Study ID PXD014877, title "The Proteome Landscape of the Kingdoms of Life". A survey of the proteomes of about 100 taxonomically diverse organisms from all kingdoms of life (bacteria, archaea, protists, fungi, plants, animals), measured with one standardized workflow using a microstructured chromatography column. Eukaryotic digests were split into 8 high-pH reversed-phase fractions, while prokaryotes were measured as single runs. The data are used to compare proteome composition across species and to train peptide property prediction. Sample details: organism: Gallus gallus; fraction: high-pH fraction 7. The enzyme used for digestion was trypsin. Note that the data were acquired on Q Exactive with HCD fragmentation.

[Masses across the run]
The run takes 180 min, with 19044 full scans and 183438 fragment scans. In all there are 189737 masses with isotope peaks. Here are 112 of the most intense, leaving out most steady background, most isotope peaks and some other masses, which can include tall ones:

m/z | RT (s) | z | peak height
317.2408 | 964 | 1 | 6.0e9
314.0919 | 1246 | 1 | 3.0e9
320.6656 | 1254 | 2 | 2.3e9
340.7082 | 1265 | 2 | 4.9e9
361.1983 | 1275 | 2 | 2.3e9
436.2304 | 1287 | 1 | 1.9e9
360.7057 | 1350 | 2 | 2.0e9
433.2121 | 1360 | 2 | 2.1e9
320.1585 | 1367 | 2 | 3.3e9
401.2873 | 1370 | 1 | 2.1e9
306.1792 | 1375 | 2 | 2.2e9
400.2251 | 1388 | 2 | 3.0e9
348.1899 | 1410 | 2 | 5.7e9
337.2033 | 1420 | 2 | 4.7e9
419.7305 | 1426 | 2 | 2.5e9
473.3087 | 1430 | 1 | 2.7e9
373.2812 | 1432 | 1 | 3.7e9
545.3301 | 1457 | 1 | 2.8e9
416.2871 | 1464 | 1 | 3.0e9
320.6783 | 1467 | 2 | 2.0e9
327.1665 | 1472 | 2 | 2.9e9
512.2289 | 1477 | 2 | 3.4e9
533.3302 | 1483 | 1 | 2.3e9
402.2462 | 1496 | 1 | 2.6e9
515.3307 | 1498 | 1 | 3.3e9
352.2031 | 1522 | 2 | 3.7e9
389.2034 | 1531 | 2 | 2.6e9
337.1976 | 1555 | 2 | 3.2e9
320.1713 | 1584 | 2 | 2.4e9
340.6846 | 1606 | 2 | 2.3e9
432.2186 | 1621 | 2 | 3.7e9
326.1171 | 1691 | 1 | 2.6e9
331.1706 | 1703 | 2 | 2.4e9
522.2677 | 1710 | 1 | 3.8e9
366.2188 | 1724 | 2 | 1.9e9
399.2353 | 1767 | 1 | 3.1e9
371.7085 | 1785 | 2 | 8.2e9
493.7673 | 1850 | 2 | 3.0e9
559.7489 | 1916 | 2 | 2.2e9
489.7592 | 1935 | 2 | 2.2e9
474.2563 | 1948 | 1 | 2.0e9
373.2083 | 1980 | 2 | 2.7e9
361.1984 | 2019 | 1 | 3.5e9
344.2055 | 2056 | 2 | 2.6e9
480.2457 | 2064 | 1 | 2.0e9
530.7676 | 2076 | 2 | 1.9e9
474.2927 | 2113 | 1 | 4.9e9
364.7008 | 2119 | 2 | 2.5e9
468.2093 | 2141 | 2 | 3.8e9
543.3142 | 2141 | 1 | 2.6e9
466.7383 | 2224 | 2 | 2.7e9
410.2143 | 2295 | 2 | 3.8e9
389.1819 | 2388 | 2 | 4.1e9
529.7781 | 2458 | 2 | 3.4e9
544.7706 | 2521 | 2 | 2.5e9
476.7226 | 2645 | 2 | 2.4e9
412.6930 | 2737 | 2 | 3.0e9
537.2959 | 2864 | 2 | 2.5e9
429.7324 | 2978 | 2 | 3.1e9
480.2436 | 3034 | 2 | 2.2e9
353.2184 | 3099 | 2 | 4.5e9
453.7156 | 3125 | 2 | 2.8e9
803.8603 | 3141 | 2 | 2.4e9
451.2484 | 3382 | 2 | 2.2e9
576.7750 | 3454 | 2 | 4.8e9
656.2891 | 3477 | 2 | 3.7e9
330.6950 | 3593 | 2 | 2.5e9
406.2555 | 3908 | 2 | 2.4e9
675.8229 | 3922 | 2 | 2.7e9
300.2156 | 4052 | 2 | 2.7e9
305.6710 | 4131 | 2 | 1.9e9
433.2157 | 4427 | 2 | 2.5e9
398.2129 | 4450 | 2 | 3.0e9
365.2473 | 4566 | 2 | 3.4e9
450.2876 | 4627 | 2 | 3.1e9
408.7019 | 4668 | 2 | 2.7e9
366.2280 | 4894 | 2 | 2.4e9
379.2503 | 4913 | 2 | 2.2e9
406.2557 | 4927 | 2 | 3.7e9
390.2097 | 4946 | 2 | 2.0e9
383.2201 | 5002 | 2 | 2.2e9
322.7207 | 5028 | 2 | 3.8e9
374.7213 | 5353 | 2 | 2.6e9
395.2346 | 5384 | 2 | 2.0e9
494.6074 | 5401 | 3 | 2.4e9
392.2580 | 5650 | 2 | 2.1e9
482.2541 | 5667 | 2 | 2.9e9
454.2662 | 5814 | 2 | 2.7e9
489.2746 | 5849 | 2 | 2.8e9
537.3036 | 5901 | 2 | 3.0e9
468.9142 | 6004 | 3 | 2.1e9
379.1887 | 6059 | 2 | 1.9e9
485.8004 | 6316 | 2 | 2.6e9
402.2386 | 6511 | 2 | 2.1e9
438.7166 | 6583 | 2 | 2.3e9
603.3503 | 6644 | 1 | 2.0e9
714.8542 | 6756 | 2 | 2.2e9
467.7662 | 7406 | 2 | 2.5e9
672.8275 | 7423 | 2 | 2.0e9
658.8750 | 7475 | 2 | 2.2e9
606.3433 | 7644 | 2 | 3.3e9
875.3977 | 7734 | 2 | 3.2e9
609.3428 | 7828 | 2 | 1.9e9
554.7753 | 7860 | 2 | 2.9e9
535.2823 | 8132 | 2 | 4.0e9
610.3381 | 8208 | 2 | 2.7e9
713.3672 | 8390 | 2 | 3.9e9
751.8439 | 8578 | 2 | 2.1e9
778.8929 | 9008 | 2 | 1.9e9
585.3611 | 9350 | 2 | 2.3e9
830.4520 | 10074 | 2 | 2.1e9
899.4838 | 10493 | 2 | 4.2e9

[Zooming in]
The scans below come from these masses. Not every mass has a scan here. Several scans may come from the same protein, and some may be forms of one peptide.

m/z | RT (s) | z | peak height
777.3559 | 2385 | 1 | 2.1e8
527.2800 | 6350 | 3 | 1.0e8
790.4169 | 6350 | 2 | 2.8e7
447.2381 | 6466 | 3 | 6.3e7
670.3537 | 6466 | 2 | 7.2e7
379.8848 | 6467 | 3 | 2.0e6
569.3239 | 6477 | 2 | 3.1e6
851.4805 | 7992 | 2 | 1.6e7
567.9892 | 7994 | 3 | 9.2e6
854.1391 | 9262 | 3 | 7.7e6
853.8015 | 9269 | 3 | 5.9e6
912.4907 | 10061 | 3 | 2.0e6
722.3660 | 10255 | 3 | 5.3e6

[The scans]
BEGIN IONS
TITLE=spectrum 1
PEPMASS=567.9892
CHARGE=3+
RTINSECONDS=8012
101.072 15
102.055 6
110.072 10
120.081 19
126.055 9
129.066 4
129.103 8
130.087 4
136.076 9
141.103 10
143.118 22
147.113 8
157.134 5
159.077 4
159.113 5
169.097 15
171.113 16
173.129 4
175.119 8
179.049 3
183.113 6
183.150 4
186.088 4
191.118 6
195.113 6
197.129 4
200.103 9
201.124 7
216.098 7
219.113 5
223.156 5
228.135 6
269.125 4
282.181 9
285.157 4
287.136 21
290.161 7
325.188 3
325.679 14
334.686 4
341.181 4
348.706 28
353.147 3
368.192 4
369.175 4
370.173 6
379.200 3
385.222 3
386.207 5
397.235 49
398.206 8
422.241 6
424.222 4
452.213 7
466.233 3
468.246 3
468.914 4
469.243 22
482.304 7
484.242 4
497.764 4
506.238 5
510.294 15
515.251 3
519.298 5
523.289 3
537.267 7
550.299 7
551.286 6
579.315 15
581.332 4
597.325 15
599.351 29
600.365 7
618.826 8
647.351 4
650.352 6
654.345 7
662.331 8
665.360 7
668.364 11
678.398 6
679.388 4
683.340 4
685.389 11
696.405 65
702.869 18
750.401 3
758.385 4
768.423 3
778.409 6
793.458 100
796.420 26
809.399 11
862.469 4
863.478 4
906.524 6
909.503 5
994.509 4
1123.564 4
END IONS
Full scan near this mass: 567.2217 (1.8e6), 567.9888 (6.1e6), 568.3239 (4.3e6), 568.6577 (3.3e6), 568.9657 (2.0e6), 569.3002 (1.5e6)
Peak assignments:
* 147.113 = y1
* 599.351 = y5
* 696.405 = y6
* 348.706 = y6^2
* 793.458 = y7
* 397.235 = y7^2
* 169.097 = b2
* 282.181 = b3
* 510.294 = b5
* 597.325 = b6
* 668.364 = b7
* 796.420 = b8
* 909.503 = b9
* 129.103 = y1-18
* 130.087 = y1-17
* 385.222 = y3-18
* 386.207 = y3-17
* 379.200 = b4-18
* 579.315 = b6-18
* 650.352 = b7-18
* 778.409 = b8-18
* 141.103 = a2
* 768.423 = a8
* 159.077 = int SA
* 173.129 = int IS-28
* 183.113 = int IS-18
* 195.113 = int PP
* 197.129 = int PV
* 200.103 = int AQ
* 201.124 = int IS
* 228.135 = int VQ
* 269.125 = int SAQ-18
* 287.136 = int SAQ
* 325.188 = int PVQ
* 422.241 = int PPVQ
* 550.299 = int PPVQQ
* 647.351 = int PPPVQQ
* 101.072 = imm Q
Match: PALDISAQLPPPVQQK
Probability: 0.99
Could also be: none
Protein: UTP4 small subunit processome component (UTP4, A0A8V0XWI9)

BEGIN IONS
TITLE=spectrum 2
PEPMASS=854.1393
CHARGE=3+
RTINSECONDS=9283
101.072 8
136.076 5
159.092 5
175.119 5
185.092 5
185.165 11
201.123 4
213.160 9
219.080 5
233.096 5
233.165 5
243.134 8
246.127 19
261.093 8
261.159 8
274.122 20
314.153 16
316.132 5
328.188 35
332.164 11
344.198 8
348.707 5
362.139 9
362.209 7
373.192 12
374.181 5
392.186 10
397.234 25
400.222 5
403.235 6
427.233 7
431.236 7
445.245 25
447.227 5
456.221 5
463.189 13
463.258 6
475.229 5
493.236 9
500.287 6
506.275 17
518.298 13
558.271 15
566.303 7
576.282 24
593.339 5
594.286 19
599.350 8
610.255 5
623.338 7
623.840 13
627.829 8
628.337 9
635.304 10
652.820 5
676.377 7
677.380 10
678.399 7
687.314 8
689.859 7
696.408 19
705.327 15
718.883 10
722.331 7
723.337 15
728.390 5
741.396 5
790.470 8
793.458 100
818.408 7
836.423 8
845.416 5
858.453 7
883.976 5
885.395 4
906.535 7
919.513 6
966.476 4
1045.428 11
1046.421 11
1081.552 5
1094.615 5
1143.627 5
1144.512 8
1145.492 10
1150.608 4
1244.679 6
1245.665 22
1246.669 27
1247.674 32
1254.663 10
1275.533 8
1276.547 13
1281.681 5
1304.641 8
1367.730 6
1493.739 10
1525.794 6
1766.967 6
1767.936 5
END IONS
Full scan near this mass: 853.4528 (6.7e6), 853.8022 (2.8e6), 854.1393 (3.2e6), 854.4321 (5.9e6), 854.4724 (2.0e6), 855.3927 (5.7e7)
Peak assignments:
* 403.235 = y3
* 599.350 = y5
* 696.408 = y6
* 348.707 = y6^2
* 793.458 = y7
* 397.234 = y7^2
* 906.535 = y8
* 1143.627 = y21^2
* 274.122 = b2
* 373.192 = b3
* 858.453 = b7
* 1254.663 = b11
* 627.829 = b11^2
* 1367.730 = b12
* 1525.794 = b14
* 1766.967 = b16
* 883.976 = b16^2
* 456.221 = b4-18
* 718.883 = b13-18^2
* 246.127 = a2
* 400.222 = int ISAQ
* 101.072 = imm Q
Match: C(+57.02)LVTVERPALDISAQLPPPVQQK selected as M+1
Probability: 0.98
Could also be: none
Protein: UTP4 small subunit processome component (UTP4, A0A8V0XWI9)

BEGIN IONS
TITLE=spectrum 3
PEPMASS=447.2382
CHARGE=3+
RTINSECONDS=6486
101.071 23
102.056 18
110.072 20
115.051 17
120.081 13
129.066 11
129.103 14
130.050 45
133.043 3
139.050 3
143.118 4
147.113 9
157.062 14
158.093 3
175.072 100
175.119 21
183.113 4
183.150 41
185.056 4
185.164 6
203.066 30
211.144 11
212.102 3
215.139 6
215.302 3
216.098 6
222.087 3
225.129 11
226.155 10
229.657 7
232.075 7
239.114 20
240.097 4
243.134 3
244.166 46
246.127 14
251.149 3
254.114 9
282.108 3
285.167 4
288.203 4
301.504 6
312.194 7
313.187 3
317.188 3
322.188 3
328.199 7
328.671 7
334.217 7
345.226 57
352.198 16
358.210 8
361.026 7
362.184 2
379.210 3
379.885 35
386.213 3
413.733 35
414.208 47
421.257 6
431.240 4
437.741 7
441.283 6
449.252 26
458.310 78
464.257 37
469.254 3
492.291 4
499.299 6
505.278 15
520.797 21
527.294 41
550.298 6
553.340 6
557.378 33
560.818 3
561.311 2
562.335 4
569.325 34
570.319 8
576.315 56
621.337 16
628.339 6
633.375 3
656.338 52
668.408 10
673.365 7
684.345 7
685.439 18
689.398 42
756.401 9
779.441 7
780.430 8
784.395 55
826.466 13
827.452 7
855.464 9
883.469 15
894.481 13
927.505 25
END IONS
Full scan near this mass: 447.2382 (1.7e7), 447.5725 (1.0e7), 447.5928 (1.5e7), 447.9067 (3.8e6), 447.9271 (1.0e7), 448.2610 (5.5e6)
Peak assignments:
* 147.113 = y1
* 244.166 = y2
* 358.210 = y3
* 505.278 = y4
* 576.315 = y5
* 689.398 = y6
* 826.466 = y7
* 413.733 = y7^2
* 927.505 = y8
* 464.257 = y8^2
* 520.797 = y9^2
* 569.325 = y10^2
* 379.885 = y10^3
* 203.066 = b2
* 129.103 = y1-18
* 226.155 = y2-18
* 560.818 = y10-17^2
* 185.056 = b2-18
* 282.108 = b3-18
* 175.072 = a2
* 312.194 = int PIT
* 322.188 = int HIA
* 352.198 = int ITH
* 449.252 = int PITH
* 469.254 = int HIAF
* 562.335 = int PITHI
* 633.375 = int PITHIA
* 110.072 = imm H
* 120.081 = imm F
Match: DSPITHIAFNPK
Probability: 0.99
Could also be: none
Protein: UTP4 small subunit processome component (UTP4, A0A8V0XWI9)
Likely co-fragmented peptide: RQELEQVLGIR/3 at m/z 447.59, with y1 175.119, b2 285.167, y2 288.203, y3 345.226, b3 414.208, y4 458.310, b4 527.294, y5 557.378, b5 656.338, y6 685.439, b6 784.395, b7 883.469

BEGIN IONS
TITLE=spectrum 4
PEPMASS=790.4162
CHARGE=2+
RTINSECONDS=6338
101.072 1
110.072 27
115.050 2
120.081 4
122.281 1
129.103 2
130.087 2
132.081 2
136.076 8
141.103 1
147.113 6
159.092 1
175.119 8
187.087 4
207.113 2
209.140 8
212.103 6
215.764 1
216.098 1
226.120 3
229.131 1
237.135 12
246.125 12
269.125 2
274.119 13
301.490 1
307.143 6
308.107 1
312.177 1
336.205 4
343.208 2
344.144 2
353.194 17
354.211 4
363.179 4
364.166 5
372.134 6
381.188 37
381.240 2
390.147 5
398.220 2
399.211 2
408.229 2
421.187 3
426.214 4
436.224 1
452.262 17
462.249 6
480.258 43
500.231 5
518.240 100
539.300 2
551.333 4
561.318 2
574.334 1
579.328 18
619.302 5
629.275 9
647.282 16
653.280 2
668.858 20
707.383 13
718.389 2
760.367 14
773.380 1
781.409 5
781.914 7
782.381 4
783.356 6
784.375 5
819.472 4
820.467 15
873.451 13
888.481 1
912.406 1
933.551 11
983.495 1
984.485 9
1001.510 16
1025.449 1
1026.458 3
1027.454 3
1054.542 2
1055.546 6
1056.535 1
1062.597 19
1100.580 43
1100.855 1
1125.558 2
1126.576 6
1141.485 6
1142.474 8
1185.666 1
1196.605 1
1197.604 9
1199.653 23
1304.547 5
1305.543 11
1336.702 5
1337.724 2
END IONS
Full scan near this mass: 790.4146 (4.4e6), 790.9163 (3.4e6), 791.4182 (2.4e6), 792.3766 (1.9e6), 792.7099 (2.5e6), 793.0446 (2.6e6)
Peak assignments:
* 147.113 = y1
* 307.143 = y2
* 364.166 = y3
* 421.187 = y4
* 518.240 = y5
* 647.282 = y6
* 760.367 = y7
* 873.451 = y8
* 1001.510 = y9
* 1100.580 = y10
* 1199.653 = y11
* 1336.702 = y12
* 668.858 = y12^2
* 718.389 = y13^2
* 381.188 = b4
* 480.258 = b5
* 579.328 = b6
* 707.383 = b7
* 820.467 = b8
* 933.551 = b9
* 1062.597 = b10
* 129.103 = y1-18
* 130.087 = y1-17
* 629.275 = y6-18
* 983.495 = y9-18
* 984.485 = y9-17
* 226.120 = b3-18
* 363.179 = b4-18
* 462.249 = b5-18
* 561.318 = b6-18
* 353.194 = a4
* 452.262 = a5
* 551.333 = a6
* 781.409 = prec-18^2
* 115.050 = int GG
* 209.140 = int VH-28
* 212.103 = int PGG
* 237.135 = int VH
* 336.205 = int VHV
* 372.134 = int PGGC(+57.02)
* 101.072 = imm Q
* 110.072 = imm H
* 781.914 = prec-18^2 13C
Match: GSVHVVQLLEPGGC(+57.02)K
Probability: 0.99
Could also be: none
Protein: UTP4 small subunit processome component (UTP4, A0A8V0XWI9)

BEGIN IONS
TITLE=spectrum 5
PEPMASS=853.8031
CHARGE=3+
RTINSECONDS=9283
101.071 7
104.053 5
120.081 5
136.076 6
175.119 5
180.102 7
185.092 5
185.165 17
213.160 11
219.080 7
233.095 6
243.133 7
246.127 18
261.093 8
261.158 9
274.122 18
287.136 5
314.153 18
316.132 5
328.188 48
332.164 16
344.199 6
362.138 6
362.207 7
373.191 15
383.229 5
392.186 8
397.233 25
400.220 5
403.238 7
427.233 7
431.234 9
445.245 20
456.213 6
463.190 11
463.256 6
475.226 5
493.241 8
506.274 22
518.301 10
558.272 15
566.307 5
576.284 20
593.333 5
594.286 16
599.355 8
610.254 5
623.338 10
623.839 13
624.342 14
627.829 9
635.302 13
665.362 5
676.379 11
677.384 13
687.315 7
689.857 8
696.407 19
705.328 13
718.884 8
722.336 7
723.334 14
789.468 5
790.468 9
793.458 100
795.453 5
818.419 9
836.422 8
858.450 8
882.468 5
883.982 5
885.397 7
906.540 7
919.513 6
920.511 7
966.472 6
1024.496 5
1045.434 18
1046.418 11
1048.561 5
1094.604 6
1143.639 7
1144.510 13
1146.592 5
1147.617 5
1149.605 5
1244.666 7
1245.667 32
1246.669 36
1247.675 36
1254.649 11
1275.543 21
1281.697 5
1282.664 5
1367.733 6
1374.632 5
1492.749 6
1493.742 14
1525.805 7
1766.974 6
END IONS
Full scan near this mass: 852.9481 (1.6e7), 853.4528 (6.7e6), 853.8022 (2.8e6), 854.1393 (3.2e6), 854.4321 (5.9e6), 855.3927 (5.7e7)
Against scan 1, this peptide measures about 857.44 Da heavier. Recurring here: scan 1's y5, y6, y7 and y7^2. Moved by the same mass: that scan's b5 to 1367.733 (b12 here), b7 to 1525.805 (b14 here), b9 to 1766.974 (b16 here).
Peak assignments:
* 403.238 = y3
* 599.355 = y5
* 696.407 = y6
* 793.458 = y7
* 397.233 = y7^2
* 906.540 = y8
* 1143.639 = y21^2
* 274.122 = b2
* 373.191 = b3
* 858.450 = b7
* 1254.649 = b11
* 627.829 = b11^2
* 1367.733 = b12
* 1525.805 = b14
* 1766.974 = b16
* 883.982 = b16^2
* 718.884 = b13-18^2
* 818.419 = b15-18^2
* 246.127 = a2
* 287.136 = int SAQ
* 400.220 = int ISAQ
* 101.071 = imm Q
Match: C(+57.02)LVTVERPALDISAQLPPPVQQK
Probability: 0.99
Could also be: none
Protein: UTP4 small subunit processome component (UTP4, A0A8V0XWI9)
Likely co-fragmented peptide: MSLVMVC(+57.02)YSPDFEK/2 at m/z 853.38, with b2 219.080, b3 332.164, b4 431.234, y5 635.302, y6 722.336, y7 885.397, y8 1045.434, y10 1275.543

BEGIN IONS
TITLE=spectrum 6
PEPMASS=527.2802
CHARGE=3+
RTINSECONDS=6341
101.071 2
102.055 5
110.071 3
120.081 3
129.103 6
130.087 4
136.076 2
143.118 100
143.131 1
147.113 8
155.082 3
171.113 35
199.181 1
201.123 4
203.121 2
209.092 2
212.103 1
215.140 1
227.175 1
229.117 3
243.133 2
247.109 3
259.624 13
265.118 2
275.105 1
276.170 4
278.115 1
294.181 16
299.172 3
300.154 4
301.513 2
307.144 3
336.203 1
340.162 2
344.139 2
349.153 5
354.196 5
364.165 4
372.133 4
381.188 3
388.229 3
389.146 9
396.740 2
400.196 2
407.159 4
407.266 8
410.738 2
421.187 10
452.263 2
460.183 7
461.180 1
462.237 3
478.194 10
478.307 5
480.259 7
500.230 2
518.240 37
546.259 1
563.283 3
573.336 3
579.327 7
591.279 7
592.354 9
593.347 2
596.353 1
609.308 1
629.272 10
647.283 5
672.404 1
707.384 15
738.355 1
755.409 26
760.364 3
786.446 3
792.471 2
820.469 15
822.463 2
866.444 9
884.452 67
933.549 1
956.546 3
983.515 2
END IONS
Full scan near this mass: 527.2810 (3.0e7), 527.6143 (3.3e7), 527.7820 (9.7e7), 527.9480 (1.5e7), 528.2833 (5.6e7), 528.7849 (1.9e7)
The same neutral mass as scan 4, at another charge and at about the same time. Shared peaks include scan 4's b9, y1, y2, y3, y4, y5, y6 and y7.
Peak assignments:
* 147.113 = y1
* 307.144 = y2
* 364.165 = y3
* 421.187 = y4
* 518.240 = y5
* 259.624 = y5^2
* 647.283 = y6
* 760.364 = y7
* 381.188 = b4
* 480.259 = b5
* 579.327 = b6
* 707.384 = b7
* 354.196 = b7^2
* 820.469 = b8
* 410.738 = b8^2
* 933.549 = b9
* 129.103 = y1-18
* 130.087 = y1-17
* 629.272 = y6-18
* 452.263 = a5
* 792.471 = a8
* 212.103 = int PGG
* 336.203 = int VHV
* 372.133 = int PGGC(+57.02)
* 101.071 = imm Q
* 102.055 = imm E
* 110.071 = imm H
Match: GSVHVVQLLEPGGC(+57.02)K
Probability: 0.99
Could also be: none
Protein: UTP4 small subunit processome component (UTP4, A0A8V0XWI9)

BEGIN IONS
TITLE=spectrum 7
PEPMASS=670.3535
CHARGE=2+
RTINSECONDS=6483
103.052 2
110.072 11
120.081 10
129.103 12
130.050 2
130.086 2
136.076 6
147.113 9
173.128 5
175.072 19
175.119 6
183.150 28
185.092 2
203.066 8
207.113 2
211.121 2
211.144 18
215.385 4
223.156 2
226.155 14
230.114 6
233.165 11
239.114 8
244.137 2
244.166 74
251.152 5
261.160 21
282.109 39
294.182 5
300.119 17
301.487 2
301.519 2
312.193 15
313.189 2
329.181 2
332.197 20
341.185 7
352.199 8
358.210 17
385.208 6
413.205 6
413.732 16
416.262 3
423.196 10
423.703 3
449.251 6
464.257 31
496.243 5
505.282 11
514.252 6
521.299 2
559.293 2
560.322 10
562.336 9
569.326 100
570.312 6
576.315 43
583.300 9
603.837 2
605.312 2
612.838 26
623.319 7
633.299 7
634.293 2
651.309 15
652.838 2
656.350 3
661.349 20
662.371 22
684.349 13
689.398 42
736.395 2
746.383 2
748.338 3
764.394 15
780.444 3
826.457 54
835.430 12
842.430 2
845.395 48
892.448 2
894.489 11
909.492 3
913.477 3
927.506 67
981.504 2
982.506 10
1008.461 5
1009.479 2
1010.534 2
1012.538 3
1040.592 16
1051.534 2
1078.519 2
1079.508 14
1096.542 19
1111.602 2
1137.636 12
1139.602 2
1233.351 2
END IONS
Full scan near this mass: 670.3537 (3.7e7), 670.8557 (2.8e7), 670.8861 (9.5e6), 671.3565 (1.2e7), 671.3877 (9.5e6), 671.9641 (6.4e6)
The same neutral mass as scan 3, in a different charge state and at about the same time. Shared peaks include scan 3's y4, y5, y6, y7, y7^2, y8, y8^2 and y10^2.
Peak assignments:
* 147.113 = y1
* 244.166 = y2
* 358.210 = y3
* 505.282 = y4
* 576.315 = y5
* 689.398 = y6
* 826.457 = y7
* 413.732 = y7^2
* 927.506 = y8
* 464.257 = y8^2
* 1040.592 = y9
* 1137.636 = y10
* 569.326 = y10^2
* 612.838 = y11^2
* 203.066 = b2
* 300.119 = b3
* 413.205 = b4
* 514.252 = b5
* 651.309 = b6
* 764.394 = b7
* 835.430 = b8
* 982.506 = b9
* 1096.542 = b10
* 129.103 = y1-18
* 130.086 = y1-17
* 226.155 = y2-18
* 341.185 = y3-17
* 559.293 = y5-17
* 909.492 = y8-18
* 560.322 = y10-18^2
* 603.837 = y11-18^2
* 282.109 = b3-18
* 496.243 = b5-18
* 633.299 = b6-18
* 746.383 = b7-18
* 1079.508 = b10-17
* 175.072 = a2
* 385.208 = a4
* 623.319 = a6
* 736.395 = a7
* 661.349 = prec-18^2
* 183.150 = int PI-28
* 185.092 = int SP
* 211.121 = int TH-28
* 211.144 = int PI
* 223.156 = int HI-28
* 239.114 = int TH
* 251.152 = int HI
* 294.182 = int PIT-18
* 312.193 = int PIT
* 332.197 = int IAF
* 352.199 = int ITH
* 449.251 = int PITH
* 562.336 = int PITHI
* 110.072 = imm H
* 120.081 = imm F
Match: DSPITHIAFNPK
Probability: 0.99
Could also be: none
Protein: UTP4 small subunit processome component (UTP4, A0A8V0XWI9)

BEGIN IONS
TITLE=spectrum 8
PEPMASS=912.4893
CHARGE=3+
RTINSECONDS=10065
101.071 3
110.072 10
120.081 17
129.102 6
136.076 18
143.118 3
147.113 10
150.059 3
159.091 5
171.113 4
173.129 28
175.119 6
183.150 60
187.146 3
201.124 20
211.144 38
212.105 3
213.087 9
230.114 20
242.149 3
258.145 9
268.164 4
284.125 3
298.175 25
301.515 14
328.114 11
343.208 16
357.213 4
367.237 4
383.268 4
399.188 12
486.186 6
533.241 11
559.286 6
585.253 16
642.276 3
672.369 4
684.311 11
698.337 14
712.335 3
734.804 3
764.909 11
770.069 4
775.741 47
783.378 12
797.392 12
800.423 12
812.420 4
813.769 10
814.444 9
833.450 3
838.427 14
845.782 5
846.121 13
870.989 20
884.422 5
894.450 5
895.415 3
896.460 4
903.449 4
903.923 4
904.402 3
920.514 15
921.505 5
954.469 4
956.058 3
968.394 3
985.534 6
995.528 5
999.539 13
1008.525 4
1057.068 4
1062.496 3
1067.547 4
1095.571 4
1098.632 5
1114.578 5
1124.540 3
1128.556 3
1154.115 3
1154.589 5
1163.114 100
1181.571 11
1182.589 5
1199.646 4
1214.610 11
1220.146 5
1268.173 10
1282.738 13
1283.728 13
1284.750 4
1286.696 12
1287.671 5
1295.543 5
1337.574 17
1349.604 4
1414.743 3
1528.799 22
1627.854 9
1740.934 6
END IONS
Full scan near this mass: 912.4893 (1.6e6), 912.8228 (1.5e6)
Peak assignments:
* 175.119 = y1
* 343.208 = y3
* 559.286 = y5
* 672.369 = y6
* 800.423 = y7
* 985.534 = y8
* 1098.632 = y9
* 1286.696 = y11
* 1414.743 = y12
* 1528.799 = y13
* 764.909 = y13^2
* 1627.854 = y14
* 814.444 = y14^2
* 1740.934 = y15
* 870.989 = y15^2
* 920.514 = y16^2
* 999.539 = y18^2
* 1057.068 = y19^2
* 1114.578 = y20^2
* 1163.114 = y21^2
* 1268.173 = y23^2
* 845.782 = y23^3
* 201.124 = b2
* 298.175 = b3
* 1154.115 = y21-18^2
* 1154.589 = y21-17^2
* 173.129 = a2
* 258.145 = int SAV
* 328.114 = int PDD
* 383.268 = int AVLV
* 585.253 = int PDDSAV
* 101.071 = imm Q
* 846.121 = y23^3 13C
Match: SLPLPDDSAVLVNQSTLK(+57.02)QLSEPAR
Probability: 0.90
Could also be: none
Protein: UTP4 small subunit processome component (UTP4, A0A8V0XWI9)

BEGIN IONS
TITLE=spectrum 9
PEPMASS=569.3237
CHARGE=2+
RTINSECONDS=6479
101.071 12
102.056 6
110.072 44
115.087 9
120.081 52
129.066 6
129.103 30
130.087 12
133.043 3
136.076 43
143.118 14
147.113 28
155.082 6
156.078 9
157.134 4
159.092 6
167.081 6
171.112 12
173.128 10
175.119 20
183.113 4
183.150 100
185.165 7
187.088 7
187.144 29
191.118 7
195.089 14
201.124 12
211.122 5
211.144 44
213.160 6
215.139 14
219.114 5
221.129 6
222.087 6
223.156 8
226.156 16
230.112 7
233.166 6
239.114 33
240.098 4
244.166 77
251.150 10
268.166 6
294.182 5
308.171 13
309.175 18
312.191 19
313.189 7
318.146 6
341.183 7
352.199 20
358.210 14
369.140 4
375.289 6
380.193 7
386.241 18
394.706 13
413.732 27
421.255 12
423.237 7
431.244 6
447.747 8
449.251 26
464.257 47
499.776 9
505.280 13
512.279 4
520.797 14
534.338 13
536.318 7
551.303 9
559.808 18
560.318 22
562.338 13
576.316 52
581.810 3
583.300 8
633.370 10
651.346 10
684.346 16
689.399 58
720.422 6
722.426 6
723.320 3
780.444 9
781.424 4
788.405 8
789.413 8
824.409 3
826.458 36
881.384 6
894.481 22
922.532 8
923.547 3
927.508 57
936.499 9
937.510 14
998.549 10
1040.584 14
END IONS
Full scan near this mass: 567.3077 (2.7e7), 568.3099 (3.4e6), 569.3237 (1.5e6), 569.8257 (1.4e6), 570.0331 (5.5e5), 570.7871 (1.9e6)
Relative to scan 7, the neutral mass is about 202.06 Da lighter. Recurring here: that scan's y4, y5, y6, y7, y7^2, y8, y8^2 and y9. Moved by the same mass: that scan's b4 to 211.144 (b2 here), b5 to 312.191 (b3 here), b6 to 449.251 (b4 here), b7 to 562.338 (b5 here), b8 to 633.370 (b6 here).
Peak assignments:
* 147.113 = y1
* 244.166 = y2
* 358.210 = y3
* 505.280 = y4
* 576.316 = y5
* 689.399 = y6
* 826.458 = y7
* 413.732 = y7^2
* 927.508 = y8
* 464.257 = y8^2
* 1040.584 = y9
* 520.797 = y9^2
* 211.144 = b2
* 312.191 = b3
* 449.251 = b4
* 562.338 = b5
* 633.370 = b6
* 780.444 = b7
* 894.481 = b8
* 447.747 = b8^2
* 129.103 = y1-18
* 130.087 = y1-17
* 226.156 = y2-18
* 341.183 = y3-17
* 512.279 = y9-17^2
* 294.182 = b3-18
* 431.244 = b4-18
* 183.150 = a2
* 421.255 = a4
* 534.338 = a5
* 560.318 = prec-18^2
* 187.144 = int IT-28
* 191.118 = int AF-28
* 215.139 = int IT
* 219.114 = int AF
* 223.156 = int HI-28
* 239.114 = int TH
* 251.150 = int HI
* 352.199 = int ITH
* 423.237 = int THIA
* 110.072 = imm H
* 120.081 = imm F
Match: PITHIAFNPK
Probability: 0.99
Could also be: none
Protein: UTP4 small subunit processome component (UTP4, A0A8V0XWI9)

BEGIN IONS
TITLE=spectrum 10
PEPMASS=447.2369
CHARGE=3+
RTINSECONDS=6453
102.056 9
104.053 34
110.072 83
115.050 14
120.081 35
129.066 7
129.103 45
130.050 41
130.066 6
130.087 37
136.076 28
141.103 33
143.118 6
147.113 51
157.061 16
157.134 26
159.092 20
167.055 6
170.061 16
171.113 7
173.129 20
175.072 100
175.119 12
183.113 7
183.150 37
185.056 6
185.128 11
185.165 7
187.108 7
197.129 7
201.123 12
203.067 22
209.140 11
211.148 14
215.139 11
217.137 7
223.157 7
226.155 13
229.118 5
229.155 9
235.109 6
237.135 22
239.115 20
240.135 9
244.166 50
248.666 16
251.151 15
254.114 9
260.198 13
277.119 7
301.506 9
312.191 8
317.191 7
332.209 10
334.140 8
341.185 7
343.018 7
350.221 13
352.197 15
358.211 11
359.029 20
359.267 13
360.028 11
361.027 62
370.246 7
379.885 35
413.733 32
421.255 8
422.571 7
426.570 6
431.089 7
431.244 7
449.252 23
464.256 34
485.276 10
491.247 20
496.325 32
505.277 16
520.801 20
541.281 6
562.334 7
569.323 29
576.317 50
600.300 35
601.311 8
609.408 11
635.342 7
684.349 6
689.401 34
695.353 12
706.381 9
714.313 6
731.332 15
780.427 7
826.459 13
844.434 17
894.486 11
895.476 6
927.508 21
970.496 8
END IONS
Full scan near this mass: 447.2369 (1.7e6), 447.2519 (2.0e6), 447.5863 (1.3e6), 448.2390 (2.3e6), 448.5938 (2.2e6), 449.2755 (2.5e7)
Same neutral mass as scan 7, at another charge. Recurring here: that scan's y4, y5, y6, y7, y7^2, y8, y8^2 and y10^2.
Peak assignments:
* 147.113 = y1
* 244.166 = y2
* 358.211 = y3
* 505.277 = y4
* 576.317 = y5
* 689.401 = y6
* 826.459 = y7
* 413.733 = y7^2
* 927.508 = y8
* 464.256 = y8^2
* 520.801 = y9^2
* 569.323 = y10^2
* 379.885 = y10^3
* 203.067 = b2
* 129.103 = y1-18
* 130.087 = y1-17
* 226.155 = y2-18
* 341.185 = y3-17
* 185.056 = b2-18
* 175.072 = a2
* 312.191 = int PIT
* 352.197 = int ITH
* 449.252 = int PITH
* 562.334 = int PITHI
* 110.072 = imm H
* 120.081 = imm F
Match: DSPITHIAFNPK
Probability: 0.99
Could also be: none
Protein: UTP4 small subunit processome component (UTP4, A0A8V0XWI9)

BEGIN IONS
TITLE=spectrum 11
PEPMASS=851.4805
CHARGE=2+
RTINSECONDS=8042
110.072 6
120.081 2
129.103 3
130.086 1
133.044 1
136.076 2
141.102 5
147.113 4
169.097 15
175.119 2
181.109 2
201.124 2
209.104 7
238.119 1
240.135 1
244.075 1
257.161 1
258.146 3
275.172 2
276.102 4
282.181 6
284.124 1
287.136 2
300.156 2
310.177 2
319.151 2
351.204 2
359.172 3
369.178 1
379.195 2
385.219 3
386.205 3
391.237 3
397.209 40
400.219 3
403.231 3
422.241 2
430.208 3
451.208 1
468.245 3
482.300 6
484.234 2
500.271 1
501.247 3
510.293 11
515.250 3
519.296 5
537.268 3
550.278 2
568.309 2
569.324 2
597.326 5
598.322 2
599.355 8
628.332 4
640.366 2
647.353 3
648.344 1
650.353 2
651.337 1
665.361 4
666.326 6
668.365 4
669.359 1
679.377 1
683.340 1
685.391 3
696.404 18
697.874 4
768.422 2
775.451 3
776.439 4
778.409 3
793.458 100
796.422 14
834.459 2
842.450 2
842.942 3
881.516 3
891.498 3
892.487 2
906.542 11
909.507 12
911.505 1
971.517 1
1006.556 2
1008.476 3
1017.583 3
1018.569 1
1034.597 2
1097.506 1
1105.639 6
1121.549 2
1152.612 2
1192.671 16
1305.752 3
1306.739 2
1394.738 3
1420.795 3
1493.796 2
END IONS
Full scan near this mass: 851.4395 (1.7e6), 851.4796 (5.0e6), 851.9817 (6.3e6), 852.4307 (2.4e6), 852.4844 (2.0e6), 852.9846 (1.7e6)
The same neutral mass as scan 1, at another charge and at about the same time. Shared peaks include scan 1's b6, b7, b8, b9, y1, y5, y6 and y7.
Peak assignments:
* 147.113 = y1
* 275.172 = y2
* 403.231 = y3
* 599.355 = y5
* 696.404 = y6
* 793.458 = y7
* 906.542 = y8
* 1034.597 = y9
* 1105.639 = y10
* 1192.671 = y11
* 1305.752 = y12
* 1420.795 = y13
* 169.097 = b2
* 282.181 = b3
* 397.209 = b4
* 510.293 = b5
* 597.326 = b6
* 668.365 = b7
* 796.422 = b8
* 909.507 = b9
* 1006.556 = b10
* 129.103 = y1-18
* 130.086 = y1-17
* 257.161 = y2-18
* 258.146 = y2-17
* 385.219 = y3-18
* 386.205 = y3-17
* 679.377 = y6-17
* 776.439 = y7-17
* 1017.583 = y9-17
* 379.195 = b4-18
* 650.353 = b7-18
* 778.409 = b8-18
* 891.498 = b9-18
* 892.487 = b9-17
* 141.102 = a2
* 482.300 = a5
* 640.366 = a7
* 768.422 = a8
* 881.516 = a9
* 201.124 = int IS
* 287.136 = int SAQ
* 300.156 = int ALD
* 391.237 = int PPPV
* 400.219 = int ISAQ
* 422.241 = int PPVQ
* 519.296 = int PPPVQ
* 647.353 = int PPPVQQ
Match: PALDISAQLPPPVQQK
Probability: 0.99
Could also be: none
Protein: UTP4 small subunit processome component (UTP4, A0A8V0XWI9)

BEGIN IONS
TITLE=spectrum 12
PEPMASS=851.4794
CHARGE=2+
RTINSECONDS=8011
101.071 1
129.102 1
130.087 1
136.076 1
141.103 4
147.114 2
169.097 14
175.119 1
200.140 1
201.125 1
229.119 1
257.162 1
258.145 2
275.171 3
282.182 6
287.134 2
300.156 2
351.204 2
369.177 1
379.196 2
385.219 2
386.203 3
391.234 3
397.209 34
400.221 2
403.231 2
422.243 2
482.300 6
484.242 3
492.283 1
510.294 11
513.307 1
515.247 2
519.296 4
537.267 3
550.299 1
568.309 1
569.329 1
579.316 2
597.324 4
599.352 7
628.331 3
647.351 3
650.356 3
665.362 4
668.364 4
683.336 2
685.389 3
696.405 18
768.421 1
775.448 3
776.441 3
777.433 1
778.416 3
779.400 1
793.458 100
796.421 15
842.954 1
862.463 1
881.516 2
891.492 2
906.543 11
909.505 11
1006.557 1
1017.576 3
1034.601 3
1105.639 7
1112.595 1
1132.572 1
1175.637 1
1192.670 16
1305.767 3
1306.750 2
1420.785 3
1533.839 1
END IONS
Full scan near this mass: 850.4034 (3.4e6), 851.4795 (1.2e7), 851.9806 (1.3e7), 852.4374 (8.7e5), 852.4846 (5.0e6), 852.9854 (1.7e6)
The same neutral mass as scan 1, in a different charge state and at about the same time. Recurring here: scan 1's b6, b7, b8, b9, y1, y5, y6 and y7.
Peak assignments:
* 147.114 = y1
* 275.171 = y2
* 403.231 = y3
* 599.352 = y5
* 696.405 = y6
* 793.458 = y7
* 906.543 = y8
* 1034.601 = y9
* 1105.639 = y10
* 1192.670 = y11
* 1420.785 = y13
* 169.097 = b2
* 282.182 = b3
* 397.209 = b4
* 510.294 = b5
* 597.324 = b6
* 668.364 = b7
* 796.421 = b8
* 909.505 = b9
* 1006.557 = b10
* 129.102 = y1-18
* 130.087 = y1-17
* 257.162 = y2-18
* 258.145 = y2-17
* 385.219 = y3-18
* 386.203 = y3-17
* 1017.576 = y9-17
* 1175.637 = y11-17
* 379.196 = b4-18
* 492.283 = b5-18
* 579.316 = b6-18
* 650.356 = b7-18
* 778.416 = b8-18
* 779.400 = b8-17
* 891.492 = b9-18
* 141.103 = a2
* 482.300 = a5
* 569.329 = a6
* 881.516 = a9
* 201.125 = int IS
* 229.119 = int LD
* 287.134 = int SAQ
* 300.156 = int ALD
* 391.234 = int PPPV
* 400.221 = int ISAQ
* 422.243 = int PPVQ
* 519.296 = int PPPVQ
* 550.299 = int PPVQQ
* 647.351 = int PPPVQQ
* 101.071 = imm Q
Match: PALDISAQLPPPVQQK
Probability: 0.99
Could also be: none
Protein: UTP4 small subunit processome component (UTP4, A0A8V0XWI9)

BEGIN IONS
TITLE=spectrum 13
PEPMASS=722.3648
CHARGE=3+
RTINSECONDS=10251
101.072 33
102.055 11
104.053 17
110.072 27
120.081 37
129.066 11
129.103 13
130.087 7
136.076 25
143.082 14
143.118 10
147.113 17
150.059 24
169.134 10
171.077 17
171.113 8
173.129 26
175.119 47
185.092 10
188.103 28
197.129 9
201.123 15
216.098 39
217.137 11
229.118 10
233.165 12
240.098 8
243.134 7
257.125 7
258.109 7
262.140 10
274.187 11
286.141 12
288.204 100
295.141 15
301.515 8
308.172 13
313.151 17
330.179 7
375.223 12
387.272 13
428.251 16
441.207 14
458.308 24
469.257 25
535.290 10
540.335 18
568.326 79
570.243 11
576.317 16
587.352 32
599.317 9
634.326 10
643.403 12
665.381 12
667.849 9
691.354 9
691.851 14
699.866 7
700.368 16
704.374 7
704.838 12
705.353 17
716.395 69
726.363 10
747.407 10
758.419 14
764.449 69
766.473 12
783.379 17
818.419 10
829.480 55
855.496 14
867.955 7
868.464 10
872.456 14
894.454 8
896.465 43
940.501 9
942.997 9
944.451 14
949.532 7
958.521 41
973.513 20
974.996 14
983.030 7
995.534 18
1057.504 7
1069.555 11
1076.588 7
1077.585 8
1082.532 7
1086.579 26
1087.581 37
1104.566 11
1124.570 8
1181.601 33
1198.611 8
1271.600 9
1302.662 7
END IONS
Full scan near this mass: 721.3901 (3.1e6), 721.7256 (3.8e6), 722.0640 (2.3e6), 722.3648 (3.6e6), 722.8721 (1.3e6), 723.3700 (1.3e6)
Peak assignments:
* 147.113 = y1
* 262.140 = y2
* 375.223 = y3
* 634.326 = y5
* 747.407 = y6
* 894.454 = y7
* 1057.504 = y8
* 1271.600 = y10
* 704.838 = y11^2
* 974.996 = y16^2
* 216.098 = b2
* 129.103 = y1-18
* 130.087 = y1-17
* 942.997 = y16-64^2
* 188.103 = a2
* 101.072 = imm Q
* 104.053 = imm M
* 110.072 = imm H
* 136.076 = imm Y
Match: NTSQVLLHDVYM(+15.99)LC(+57.02)VLDK selected as M+1
Probability: 0.90
Could also be: none
Protein: UTP4 small subunit processome component (UTP4, A0A8V0XWI9)

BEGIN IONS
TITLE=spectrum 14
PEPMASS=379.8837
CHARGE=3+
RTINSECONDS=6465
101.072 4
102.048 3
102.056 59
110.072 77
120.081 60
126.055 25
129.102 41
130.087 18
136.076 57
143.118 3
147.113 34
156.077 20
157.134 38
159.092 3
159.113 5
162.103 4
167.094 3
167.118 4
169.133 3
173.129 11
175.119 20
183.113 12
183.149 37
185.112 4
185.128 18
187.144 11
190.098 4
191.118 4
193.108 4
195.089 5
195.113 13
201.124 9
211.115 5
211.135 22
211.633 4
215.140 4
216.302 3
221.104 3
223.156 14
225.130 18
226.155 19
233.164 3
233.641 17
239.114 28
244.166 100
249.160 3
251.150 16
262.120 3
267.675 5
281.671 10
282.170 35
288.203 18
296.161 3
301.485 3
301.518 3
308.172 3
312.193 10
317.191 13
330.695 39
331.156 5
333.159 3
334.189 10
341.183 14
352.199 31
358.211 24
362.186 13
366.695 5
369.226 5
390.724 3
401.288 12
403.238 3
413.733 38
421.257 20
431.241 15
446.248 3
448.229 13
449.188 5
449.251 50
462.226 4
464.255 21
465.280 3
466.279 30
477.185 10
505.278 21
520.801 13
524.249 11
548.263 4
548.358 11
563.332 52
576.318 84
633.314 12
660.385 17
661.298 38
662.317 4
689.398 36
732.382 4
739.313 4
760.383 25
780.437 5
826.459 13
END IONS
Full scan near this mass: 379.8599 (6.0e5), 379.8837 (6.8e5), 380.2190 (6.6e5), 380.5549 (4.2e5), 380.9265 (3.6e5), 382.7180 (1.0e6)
The same neutral mass as scan 9, at another charge and at about the same time. The peaks in common include that scan's y3, y4, y5, y6, y7, y7^2, y8^2 and y9^2.
Peak assignments:
* 147.113 = y1
* 244.166 = y2
* 358.211 = y3
* 505.278 = y4
* 576.318 = y5
* 689.398 = y6
* 826.459 = y7
* 413.733 = y7^2
* 464.255 = y8^2
* 520.801 = y9^2
* 312.193 = b3
* 449.251 = b4
* 225.130 = b4^2
* 281.671 = b5^2
* 317.191 = b6^2
* 780.437 = b7
* 390.724 = b7^2
* 129.102 = y1-18
* 130.087 = y1-17
* 226.155 = y2-18
* 341.183 = y3-17
* 431.241 = b4-18
* 183.149 = a2
* 421.257 = a4
* 157.134 = int IA-28
* 185.128 = int IA
* 187.144 = int IT-28
* 215.140 = int IT
* 221.104 = int TH-18
* 223.156 = int HI-28
* 239.114 = int TH
* 251.150 = int HI
* 262.120 = int FN
* 333.159 = int AFN
* 334.189 = int ITH-18
* 352.199 = int ITH
* 465.280 = int ITHI
* 110.072 = imm H
* 120.081 = imm F
Match: PITHIAFNPK
Probability: 0.99
Could also be: none
Protein: UTP4 small subunit processome component (UTP4, A0A8V0XWI9)

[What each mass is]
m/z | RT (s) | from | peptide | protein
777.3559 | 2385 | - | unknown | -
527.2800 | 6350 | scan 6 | GSVHVVQLLEPGGC(+57.02)K | UTP4
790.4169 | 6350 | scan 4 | GSVHVVQLLEPGGC(+57.02)K | UTP4
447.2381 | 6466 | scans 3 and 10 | DSPITHIAFNPK | UTP4
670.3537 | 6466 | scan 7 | DSPITHIAFNPK | UTP4
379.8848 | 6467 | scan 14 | PITHIAFNPK | UTP4
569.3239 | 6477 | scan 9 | PITHIAFNPK | UTP4
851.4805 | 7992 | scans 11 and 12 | PALDISAQLPPPVQQK | UTP4
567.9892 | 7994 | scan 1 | PALDISAQLPPPVQQK | UTP4
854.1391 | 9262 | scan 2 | C(+57.02)LVTVERPALDISAQLPPPVQQK selected as M+1 | UTP4
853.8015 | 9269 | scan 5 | C(+57.02)LVTVERPALDISAQLPPPVQQK | UTP4
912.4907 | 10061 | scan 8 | SLPLPDDSAVLVNQSTLK(+57.02)QLSEPAR | UTP4
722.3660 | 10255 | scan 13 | NTSQVLLHDVYM(+15.99)LC(+57.02)VLDK selected as M+1 | UTP4

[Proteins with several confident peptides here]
- Scans 1, 2, 3, 4, 5, 6, 7, 8, 9, 10, 11, 12, 13 and 14: 7 peptides of UTP4 small subunit processome component (UTP4, A0A8V0XWI9). These scans cover residues 453-467, 575-629 and 658-680 of its 684 residues.